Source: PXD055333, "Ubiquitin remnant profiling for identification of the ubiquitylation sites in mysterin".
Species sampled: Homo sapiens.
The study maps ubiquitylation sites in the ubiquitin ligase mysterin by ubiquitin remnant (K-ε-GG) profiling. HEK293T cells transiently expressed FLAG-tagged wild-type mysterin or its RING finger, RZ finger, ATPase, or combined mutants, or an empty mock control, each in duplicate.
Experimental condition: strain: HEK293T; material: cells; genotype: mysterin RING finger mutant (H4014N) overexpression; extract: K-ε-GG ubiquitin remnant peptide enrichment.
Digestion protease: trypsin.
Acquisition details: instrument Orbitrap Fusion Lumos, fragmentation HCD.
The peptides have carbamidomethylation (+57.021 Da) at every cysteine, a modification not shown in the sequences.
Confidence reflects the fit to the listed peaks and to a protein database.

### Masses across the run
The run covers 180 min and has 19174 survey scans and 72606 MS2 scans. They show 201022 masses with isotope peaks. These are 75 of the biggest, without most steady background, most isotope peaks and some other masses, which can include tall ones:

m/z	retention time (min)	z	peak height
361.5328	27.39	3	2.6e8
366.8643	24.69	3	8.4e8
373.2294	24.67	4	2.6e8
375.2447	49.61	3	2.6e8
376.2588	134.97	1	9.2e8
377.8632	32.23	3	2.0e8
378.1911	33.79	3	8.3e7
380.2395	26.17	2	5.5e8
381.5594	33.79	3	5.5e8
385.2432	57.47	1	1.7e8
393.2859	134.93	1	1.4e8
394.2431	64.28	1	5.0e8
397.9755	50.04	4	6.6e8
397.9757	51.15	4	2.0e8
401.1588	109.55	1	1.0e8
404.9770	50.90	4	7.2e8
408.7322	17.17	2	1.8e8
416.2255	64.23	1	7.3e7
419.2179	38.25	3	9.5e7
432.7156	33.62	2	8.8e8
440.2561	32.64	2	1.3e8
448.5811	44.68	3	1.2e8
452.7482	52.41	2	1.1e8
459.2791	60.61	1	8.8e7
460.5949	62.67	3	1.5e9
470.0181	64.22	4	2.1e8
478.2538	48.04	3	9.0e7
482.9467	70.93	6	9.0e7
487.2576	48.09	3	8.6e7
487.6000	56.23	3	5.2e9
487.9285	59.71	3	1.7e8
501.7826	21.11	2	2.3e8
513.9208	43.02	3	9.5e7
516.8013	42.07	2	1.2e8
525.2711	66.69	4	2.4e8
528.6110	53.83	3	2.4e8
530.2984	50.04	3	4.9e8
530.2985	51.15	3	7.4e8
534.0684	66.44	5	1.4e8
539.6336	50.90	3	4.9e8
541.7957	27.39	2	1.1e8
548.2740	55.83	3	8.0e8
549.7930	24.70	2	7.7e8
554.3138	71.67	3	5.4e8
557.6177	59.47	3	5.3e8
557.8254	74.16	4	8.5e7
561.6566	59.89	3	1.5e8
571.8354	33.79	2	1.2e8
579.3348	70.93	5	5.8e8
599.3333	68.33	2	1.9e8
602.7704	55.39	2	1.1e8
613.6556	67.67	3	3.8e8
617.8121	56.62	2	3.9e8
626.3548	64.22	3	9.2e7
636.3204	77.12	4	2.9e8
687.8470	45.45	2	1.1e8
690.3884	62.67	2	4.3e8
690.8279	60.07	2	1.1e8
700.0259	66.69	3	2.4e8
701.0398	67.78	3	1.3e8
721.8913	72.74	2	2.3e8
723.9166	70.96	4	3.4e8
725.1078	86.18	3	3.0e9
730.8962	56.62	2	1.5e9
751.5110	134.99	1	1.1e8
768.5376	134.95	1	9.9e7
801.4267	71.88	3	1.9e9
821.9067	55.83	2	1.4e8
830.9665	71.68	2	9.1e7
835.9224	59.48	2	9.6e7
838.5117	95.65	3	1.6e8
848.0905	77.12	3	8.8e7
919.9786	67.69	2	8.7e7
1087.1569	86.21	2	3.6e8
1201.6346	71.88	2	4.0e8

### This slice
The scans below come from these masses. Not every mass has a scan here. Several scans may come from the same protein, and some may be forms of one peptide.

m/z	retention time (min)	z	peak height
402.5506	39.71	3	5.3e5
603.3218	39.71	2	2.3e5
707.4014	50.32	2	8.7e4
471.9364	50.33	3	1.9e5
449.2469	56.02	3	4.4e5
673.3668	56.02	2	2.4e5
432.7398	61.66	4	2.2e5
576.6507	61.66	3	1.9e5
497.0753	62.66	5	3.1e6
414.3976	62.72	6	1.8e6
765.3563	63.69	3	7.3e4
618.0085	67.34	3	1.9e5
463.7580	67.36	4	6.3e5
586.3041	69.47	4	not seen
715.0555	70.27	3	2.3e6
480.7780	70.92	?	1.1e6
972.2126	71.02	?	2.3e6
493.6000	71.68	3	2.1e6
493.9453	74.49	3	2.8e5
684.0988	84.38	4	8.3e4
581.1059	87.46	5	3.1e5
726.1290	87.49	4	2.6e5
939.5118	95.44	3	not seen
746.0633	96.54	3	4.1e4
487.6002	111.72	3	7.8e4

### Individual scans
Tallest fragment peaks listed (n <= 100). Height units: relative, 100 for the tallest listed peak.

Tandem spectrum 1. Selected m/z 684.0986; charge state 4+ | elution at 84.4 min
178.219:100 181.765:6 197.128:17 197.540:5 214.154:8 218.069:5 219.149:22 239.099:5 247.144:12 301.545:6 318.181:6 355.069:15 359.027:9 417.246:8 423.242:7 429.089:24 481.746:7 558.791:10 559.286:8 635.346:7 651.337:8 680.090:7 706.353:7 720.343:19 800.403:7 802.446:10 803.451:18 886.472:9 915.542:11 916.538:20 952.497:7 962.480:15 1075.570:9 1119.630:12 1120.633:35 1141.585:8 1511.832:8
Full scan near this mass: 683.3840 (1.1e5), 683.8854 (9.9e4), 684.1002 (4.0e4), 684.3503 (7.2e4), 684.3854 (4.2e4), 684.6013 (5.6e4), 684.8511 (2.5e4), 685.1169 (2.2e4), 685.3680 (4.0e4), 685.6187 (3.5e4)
Rank 1: QIDSVNHINLFFTELK[+114.0429]EEDVTK, 60%
Protein: Elongator complex protein 1 (ELP1, O95163), if the peptide is right
Identified fragments: 214.15: a2, 481.75: y7^2, 558.79: b10-H2O^2, 559.29: b10-NH3^2, 706.35: b12-NH3^2, 720.34: y6, 800.40: y12^2, 962.48: y7, 1075.57: y8

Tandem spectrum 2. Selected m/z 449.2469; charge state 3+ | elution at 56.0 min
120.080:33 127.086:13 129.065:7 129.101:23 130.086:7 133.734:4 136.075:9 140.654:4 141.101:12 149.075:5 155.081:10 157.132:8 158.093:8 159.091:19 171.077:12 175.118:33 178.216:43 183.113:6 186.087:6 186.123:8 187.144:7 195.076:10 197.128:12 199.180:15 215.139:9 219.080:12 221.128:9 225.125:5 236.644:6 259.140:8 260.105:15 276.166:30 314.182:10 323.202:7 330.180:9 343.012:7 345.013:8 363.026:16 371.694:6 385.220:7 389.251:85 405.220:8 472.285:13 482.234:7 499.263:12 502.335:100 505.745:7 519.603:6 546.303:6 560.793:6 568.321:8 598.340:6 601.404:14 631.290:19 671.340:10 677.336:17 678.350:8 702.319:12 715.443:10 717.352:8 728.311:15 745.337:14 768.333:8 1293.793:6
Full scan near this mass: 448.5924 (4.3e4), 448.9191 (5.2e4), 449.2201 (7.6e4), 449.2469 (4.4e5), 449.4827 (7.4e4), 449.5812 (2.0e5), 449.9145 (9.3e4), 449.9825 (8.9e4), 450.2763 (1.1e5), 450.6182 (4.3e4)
Rank 1: DMK[+114.0429]AANVLITR, 99%
Protein: Cyclin-dependent kinase 9 (CDK9, P50750)
Identified fragments: 158.09: y1-NH3, 175.12: y1, 186.09: int AN, 186.12: y3-H2O^2, 187.14: int IT-CO, 197.13: int IT-H2O, 215.14: int IT, 219.08: a2, 259.14: y2-NH3, 276.17: y2, 314.18: int K[+114.0429]A, 385.22: int K[+114.0429]AA, 389.25: y3, 499.26: int K[+114.0429]AAN, 502.34: y4, 601.40: y5, 631.29: b5, 715.44: y6, 728.31: b6-NH3, 745.34: b6

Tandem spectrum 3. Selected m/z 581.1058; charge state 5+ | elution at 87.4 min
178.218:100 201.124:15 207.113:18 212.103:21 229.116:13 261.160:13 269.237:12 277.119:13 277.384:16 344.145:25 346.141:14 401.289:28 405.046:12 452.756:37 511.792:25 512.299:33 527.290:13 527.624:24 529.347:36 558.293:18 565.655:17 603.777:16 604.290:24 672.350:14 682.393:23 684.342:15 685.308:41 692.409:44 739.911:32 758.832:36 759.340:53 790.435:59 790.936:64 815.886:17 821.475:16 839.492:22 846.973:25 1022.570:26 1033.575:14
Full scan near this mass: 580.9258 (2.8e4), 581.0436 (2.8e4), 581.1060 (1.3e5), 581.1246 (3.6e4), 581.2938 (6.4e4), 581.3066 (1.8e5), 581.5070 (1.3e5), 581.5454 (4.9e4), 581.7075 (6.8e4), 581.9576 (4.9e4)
Rank 1: LDDLFLESFEITDVK[+114.0429]PLKGDHLSR, 90%
Protein: RNA-binding protein PNO1 (PNO1, Q9NRX1)
Identified fragments: 201.12: a2, 229.12: b2, 344.15: b3, 511.79: y9^2, 512.30: y4, 527.29: y13^3, 527.62: y13^3 iso1, 604.29: b5, 682.39: y11^2, 684.34: y6, 739.91: y12^2, 790.44: y13^2, 790.94: y13^2 iso1, 846.97: y14^2, 1022.57: y9

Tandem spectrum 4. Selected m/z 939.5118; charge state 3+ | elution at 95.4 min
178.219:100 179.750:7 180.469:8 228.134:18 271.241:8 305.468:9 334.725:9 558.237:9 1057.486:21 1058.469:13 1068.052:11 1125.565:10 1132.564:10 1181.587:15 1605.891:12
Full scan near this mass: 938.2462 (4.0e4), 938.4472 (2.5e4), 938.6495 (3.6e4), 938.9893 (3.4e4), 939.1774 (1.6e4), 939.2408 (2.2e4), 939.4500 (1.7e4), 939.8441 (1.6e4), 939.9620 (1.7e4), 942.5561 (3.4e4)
Rank 1: INLNLIYDHNPK[+114.0429]VFLGNVETFIK with an M+1 precursor, 50%; or INLNLIYDHNPKVFLGNVETFIK[+114.0429] with an M+1 precursor, 10%
Protein: Elongator complex protein 1 (ELP1, O95163), if the peptide is right
Identified fragments, assuming the first: 228.13: b2, 1068.05: y17^2, 1605.89: y13

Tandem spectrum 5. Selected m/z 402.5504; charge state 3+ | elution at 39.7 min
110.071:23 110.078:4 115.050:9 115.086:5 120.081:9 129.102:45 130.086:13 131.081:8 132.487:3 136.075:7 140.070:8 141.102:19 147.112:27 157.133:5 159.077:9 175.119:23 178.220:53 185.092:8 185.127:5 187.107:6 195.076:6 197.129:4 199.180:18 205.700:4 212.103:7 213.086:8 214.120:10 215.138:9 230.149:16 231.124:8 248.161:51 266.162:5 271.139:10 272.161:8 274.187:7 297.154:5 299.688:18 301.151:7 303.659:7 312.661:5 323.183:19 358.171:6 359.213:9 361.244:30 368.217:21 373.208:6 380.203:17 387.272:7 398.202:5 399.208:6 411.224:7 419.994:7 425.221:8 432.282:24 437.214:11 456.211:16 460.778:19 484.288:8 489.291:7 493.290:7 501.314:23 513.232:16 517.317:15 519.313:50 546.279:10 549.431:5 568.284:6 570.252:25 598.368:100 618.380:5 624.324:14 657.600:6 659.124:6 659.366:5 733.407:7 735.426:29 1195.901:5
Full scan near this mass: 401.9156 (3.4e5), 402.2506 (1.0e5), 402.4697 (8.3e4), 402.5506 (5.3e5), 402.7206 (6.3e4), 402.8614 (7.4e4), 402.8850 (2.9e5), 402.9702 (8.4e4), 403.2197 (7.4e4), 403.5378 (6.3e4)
Rank 1: ETK[+114.0429]DVSALTK, 99%
Protein: RNA-binding protein PNO1 (PNO1, Q9NRX1)
Identified fragments: 129.10: y1-H2O, 130.09: y1-NH3, 147.11: y1, 213.09: b2-H2O, 230.15: y2-H2O, 248.16: y2, 272.16: int SAL, 361.24: y3, 373.21: int SALT, 432.28: y4, 456.21: b3-NH3, 519.31: y5, 570.25: b4-H2O, 618.38: y6, 733.41: y7

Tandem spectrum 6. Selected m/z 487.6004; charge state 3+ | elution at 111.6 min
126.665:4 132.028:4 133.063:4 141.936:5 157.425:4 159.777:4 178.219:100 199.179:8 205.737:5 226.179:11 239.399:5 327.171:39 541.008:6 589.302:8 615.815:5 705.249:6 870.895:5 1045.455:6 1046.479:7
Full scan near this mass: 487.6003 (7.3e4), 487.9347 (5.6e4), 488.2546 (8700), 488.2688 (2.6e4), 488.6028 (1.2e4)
Rank 1: no reliable match

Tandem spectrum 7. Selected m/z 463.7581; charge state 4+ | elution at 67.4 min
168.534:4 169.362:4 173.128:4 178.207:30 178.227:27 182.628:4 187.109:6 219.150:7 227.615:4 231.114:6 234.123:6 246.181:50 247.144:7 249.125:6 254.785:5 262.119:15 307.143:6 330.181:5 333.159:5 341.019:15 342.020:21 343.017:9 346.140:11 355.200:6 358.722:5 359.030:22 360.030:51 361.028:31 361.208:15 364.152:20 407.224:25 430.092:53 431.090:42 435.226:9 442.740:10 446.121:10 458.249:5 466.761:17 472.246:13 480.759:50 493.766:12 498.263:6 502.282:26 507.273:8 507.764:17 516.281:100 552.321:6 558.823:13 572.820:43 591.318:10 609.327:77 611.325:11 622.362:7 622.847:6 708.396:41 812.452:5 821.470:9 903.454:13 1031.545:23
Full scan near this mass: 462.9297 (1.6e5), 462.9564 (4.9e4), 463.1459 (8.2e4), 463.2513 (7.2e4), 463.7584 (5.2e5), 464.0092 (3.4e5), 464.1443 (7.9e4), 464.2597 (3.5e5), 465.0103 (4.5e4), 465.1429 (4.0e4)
Rank 1: KKGTHFNFAIVFTDVK, 99%
Protein: Histone deacetylase complex subunit SAP18 (SAP18, O00422)
Identified fragments: 219.15: int VF-CO, 231.11: int FT-H2O, 234.12: int FN-CO, 246.18: y2, 247.14: int VF, 249.13: int FT, 262.12: int FN, 333.16: int NFA, 346.14: int FTD-H2O, 361.21: y3, 364.15: int FTD, 407.22: b7^2, 472.25: b8-NH3^2, 480.76: b8^2, 507.27: b9-H2O^2, 507.76: b9-NH3^2, 516.28: b9^2, 552.32: b5, 572.82: b10^2, 591.32: y5-H2O, 609.33: y5, 622.36: b11^2, 708.40: y6, 821.47: y7, 1031.55: b9

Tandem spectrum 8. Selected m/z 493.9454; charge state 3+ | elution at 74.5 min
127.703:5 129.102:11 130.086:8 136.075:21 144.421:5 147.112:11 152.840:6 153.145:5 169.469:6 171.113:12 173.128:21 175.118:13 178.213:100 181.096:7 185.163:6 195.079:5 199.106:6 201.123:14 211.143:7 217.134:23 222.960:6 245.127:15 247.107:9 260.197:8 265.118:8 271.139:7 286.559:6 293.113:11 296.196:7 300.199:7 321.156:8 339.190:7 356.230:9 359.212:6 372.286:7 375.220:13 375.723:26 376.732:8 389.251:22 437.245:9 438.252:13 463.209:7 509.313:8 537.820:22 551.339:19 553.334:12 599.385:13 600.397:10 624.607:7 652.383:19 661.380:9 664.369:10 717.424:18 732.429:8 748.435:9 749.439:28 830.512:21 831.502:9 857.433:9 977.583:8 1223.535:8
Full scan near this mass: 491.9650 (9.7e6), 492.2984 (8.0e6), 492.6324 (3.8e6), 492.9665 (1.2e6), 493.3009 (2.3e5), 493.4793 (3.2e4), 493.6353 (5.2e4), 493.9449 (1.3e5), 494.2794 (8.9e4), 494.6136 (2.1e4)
Rank 1: EYLPFLNTLK[+114.0429]K, 99%
Protein: Elongator complex protein 1 (ELP1, O95163)
Identified fragments: 129.10: y1-H2O, 130.09: y1-NH3, 136.08: imm Y, 147.11: y1, 265.12: a2, 293.11: b2, 359.21: y5^2, 389.25: y2, 537.82: y8^2, 717.42: y5, 830.51: y6, 977.58: y7

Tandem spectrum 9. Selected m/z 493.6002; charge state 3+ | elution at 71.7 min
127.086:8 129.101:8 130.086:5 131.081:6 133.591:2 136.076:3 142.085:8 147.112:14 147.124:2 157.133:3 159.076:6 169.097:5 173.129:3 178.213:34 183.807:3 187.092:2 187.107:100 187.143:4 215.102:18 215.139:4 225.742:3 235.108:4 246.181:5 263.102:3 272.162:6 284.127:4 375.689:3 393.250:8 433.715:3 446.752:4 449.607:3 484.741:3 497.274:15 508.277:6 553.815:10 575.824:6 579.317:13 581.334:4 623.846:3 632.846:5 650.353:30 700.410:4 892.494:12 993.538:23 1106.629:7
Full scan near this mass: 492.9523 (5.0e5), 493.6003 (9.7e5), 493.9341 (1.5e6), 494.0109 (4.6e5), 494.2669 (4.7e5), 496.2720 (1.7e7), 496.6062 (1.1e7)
Rank 1: DVSALTK[+114.0429]AADFVK, 99%
Protein: RNA-binding protein PNO1 (PNO1, Q9NRX1)
Identified fragments: 129.10: y1-H2O, 130.09: y1-NH3, 131.08: int SA-CO, 147.11: y1, 159.08: int SA, 187.11: a2, 187.14: int LT-CO, 215.10: b2, 215.14: int LT, 235.11: int DF-CO, 246.18: y2, 263.10: int DF, 272.16: int SAL, 284.13: b3-H2O, 393.25: y3, 446.75: y7^2, 497.27: y8^2, 508.28: y4, 553.82: y9^2, 579.32: y5, 623.85: y11-H2O^2, 632.85: y11^2, 650.35: y6, 892.49: y7, 993.54: y8, 1106.63: y9

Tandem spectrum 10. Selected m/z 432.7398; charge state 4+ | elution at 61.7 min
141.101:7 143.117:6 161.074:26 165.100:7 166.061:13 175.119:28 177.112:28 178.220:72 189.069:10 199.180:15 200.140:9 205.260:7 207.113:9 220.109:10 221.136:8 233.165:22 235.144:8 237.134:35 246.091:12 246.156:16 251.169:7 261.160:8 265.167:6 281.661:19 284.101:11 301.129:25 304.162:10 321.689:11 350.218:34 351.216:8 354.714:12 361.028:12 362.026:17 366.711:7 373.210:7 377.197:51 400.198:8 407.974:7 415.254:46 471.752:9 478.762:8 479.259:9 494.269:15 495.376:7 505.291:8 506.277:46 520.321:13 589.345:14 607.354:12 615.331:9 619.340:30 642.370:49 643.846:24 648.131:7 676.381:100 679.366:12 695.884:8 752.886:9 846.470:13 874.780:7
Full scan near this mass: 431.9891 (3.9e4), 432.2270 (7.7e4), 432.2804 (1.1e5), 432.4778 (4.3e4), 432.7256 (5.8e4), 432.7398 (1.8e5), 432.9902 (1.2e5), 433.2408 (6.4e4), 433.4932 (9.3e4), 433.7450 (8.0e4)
Rank 1: VHILGSFQNIK[+114.0429]MAR, 99%
Protein: RNA-binding protein PNO1 (PNO1, Q9NRX1)
Identified fragments: 175.12: y1, 207.11: y4^3, 237.13: b2, 246.16: y2, 350.22: b3, 366.71: y5^2, 377.20: y3, 407.97: y13^4, 479.26: y7-NH3^2, 520.32: b5, 589.35: b6-H2O, 607.35: b6, 619.34: y4, 676.38: b11^2, 846.47: y6

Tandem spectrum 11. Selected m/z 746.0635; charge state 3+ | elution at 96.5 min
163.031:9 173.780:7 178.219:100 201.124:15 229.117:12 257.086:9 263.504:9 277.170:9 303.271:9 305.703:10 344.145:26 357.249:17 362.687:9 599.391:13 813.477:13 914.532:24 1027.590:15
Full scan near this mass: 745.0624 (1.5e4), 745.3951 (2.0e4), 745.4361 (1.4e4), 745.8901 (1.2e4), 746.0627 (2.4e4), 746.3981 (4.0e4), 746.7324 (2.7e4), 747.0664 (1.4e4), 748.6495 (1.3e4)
Against scan 3, the neutral mass is about 665.32 Da lighter. Recurring here: scan 3's b2 and b3. Shifted by that mass: that scan's y9 to 357.25 (y3 here).
Rank 1: LDDLFLESFEITDVK[+114.0429]PLK, 90%
Protein: RNA-binding protein PNO1 (PNO1, Q9NRX1)
Identified fragments: 201.12: a2, 229.12: b2, 344.15: b3, 357.25: y3, 599.39: y4, 813.48: y6, 914.53: y7

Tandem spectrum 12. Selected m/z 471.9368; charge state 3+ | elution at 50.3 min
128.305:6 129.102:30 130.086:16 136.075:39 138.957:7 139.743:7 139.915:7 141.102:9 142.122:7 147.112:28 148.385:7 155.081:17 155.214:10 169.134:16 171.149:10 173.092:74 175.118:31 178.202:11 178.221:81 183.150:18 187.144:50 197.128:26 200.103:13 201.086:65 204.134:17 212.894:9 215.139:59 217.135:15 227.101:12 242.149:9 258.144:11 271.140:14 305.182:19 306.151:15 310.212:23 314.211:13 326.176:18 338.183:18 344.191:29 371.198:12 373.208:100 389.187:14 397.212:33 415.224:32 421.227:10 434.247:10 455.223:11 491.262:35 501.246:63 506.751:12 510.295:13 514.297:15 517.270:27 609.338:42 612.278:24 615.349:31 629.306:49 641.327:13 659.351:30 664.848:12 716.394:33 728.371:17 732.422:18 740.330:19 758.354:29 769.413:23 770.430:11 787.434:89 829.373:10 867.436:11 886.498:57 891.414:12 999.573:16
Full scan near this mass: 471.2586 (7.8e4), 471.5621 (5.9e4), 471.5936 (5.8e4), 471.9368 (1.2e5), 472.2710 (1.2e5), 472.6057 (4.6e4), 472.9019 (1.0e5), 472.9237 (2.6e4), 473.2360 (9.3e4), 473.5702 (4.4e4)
Rank 1: AEITLVATK[+114.0429]PEK, 99%
Protein: Coatomer subunit gamma-2 (COPG2, Q9UBF2)
Identified fragments: 129.10: y1-H2O, 130.09: y1-NH3, 147.11: y1, 173.09: a2, 201.09: b2, 258.14: y2-H2O, 373.21: y3, 397.21: b4-H2O, 415.22: b4, 510.30: b5-H2O, 514.30: int VATK[+114.0429], 615.35: y4, 716.39: y5, 769.41: y6-H2O, 787.43: y6, 886.50: y7, 999.57: y8

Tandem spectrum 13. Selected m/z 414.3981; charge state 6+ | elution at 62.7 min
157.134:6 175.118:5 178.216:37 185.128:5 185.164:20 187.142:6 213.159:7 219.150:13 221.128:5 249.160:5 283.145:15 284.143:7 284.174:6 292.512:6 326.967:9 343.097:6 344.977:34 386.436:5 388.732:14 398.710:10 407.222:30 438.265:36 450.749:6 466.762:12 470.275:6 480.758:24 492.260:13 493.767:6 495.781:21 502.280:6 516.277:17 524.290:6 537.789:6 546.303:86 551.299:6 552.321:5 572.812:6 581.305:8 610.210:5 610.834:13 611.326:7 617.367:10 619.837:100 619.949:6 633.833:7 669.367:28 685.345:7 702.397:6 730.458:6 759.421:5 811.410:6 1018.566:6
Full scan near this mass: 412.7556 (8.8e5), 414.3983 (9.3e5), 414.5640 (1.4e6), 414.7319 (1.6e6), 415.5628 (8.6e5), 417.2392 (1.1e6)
Compared with scan 7, this peptide measures about 629.34 Da heavier. Shared peaks include that scan's b5, b7^2, b8^2, b9^2 and b10^2.
Rank 1: KKGTHFNFAIVFTDVKRPGYR, 99%
Protein: Histone deacetylase complex subunit SAP18 (SAP18, O00422)
Identified fragments: 157.13: int AI-CO, 175.12: y1, 185.13: int AI, 185.16: int IV-CO, 213.16: int IV, 292.51: y7^3, 388.73: y6^2, 398.71: b7-NH3^2, 407.22: b7^2, 438.27: y7^2, 480.76: b8^2, 492.26: y4, 495.78: y8^2, 516.28: b9^2, 537.79: y9-NH3^2, 546.30: y9^2, 552.32: b5, 572.81: b10^2, 610.83: y10-H2O^2, 611.33: y10-NH3^2, 619.84: y10^2, 669.37: y11^2, 759.42: y6-NH3

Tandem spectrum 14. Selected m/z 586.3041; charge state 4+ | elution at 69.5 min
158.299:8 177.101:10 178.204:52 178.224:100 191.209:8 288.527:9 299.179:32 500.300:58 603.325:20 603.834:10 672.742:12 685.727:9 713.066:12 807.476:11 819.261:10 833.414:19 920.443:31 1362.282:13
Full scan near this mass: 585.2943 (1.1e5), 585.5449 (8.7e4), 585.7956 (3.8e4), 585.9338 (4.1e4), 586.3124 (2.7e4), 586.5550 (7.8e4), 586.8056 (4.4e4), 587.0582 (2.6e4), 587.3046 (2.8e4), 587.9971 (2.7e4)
Rank 1: RPVFPPLCGDGLLSGK[+114.0429]EETR, 90%
Protein: RNA-binding protein PNO1 (PNO1, Q9NRX1)
Identified fragments: 299.18: b5^2, 500.30: b4, 807.48: b7, 833.41: y6, 920.44: y7

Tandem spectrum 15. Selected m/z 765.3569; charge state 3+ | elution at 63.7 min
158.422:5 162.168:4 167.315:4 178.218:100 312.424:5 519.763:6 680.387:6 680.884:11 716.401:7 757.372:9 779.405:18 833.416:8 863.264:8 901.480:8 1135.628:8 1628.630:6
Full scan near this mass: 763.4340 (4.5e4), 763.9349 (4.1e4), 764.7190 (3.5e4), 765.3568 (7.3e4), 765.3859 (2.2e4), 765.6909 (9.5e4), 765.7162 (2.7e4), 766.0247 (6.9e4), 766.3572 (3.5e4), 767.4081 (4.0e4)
Rank 1: CGDCPSADPTVK[+114.0429]LGAVGGSGFK, 60%
Protein: Elongator complex protein 1 (ELP1, O95163), if the peptide is right
Identified fragments: 716.40: y14^2, 779.41: y9, 863.26: b8, 901.48: y18^2

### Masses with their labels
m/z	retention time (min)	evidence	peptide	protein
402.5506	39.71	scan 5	ETK[+114.0429]DVSALTK	PNO1
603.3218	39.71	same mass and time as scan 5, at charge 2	ETK[+114.0429]DVSALTK	PNO1
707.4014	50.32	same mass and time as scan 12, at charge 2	AEITLVATK[+114.0429]PEK	COPG2
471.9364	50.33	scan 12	AEITLVATK[+114.0429]PEK	COPG2
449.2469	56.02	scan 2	DMK[+114.0429]AANVLITR	CDK9
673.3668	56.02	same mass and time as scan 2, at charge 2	DMK[+114.0429]AANVLITR	CDK9
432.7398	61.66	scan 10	VHILGSFQNIK[+114.0429]MAR	PNO1
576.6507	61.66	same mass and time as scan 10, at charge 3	VHILGSFQNIK[+114.0429]MAR	PNO1
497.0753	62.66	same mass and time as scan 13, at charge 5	KKGTHFNFAIVFTDVKRPGYR	SAP18
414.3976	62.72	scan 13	KKGTHFNFAIVFTDVKRPGYR	SAP18
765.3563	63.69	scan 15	CGDCPSADPTVK[+114.0429]LGAVGGSGFK (uncertain)	ELP1, if the peptide is right
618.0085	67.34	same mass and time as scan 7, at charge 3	KKGTHFNFAIVFTDVK	SAP18
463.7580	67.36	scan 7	KKGTHFNFAIVFTDVK	SAP18
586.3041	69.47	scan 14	RPVFPPLCGDGLLSGK[+114.0429]EETR	PNO1
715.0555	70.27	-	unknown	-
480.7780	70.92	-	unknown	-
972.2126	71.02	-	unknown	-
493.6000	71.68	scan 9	DVSALTK[+114.0429]AADFVK	PNO1
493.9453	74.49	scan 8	EYLPFLNTLK[+114.0429]K	ELP1
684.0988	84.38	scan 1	QIDSVNHINLFFTELK[+114.0429]EEDVTK (uncertain)	ELP1, if the peptide is right
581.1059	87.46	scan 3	LDDLFLESFEITDVK[+114.0429]PLKGDHLSR	PNO1
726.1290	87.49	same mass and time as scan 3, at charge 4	LDDLFLESFEITDVK[+114.0429]PLKGDHLSR	PNO1
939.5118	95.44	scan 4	INLNLIYDHNPK[+114.0429]VFLGNVETFIK with an M+1 precursor (uncertain)	ELP1, if the peptide is right
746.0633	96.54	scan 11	LDDLFLESFEITDVK[+114.0429]PLK	PNO1
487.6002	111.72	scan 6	unknown	-

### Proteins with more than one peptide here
- Scans 3, 5, 9, 10, 11 and 14: 6 peptides of RNA-binding protein PNO1 (PNO1, Q9NRX1). These scans cover residues 57-76, 123-138, 155-178 and 209-222 of its 252 residues.
- Scans 7 and 13: 2 peptides of Histone deacetylase complex subunit SAP18 (SAP18, O00422). These scans cover residues 82-102 of its 153 residues.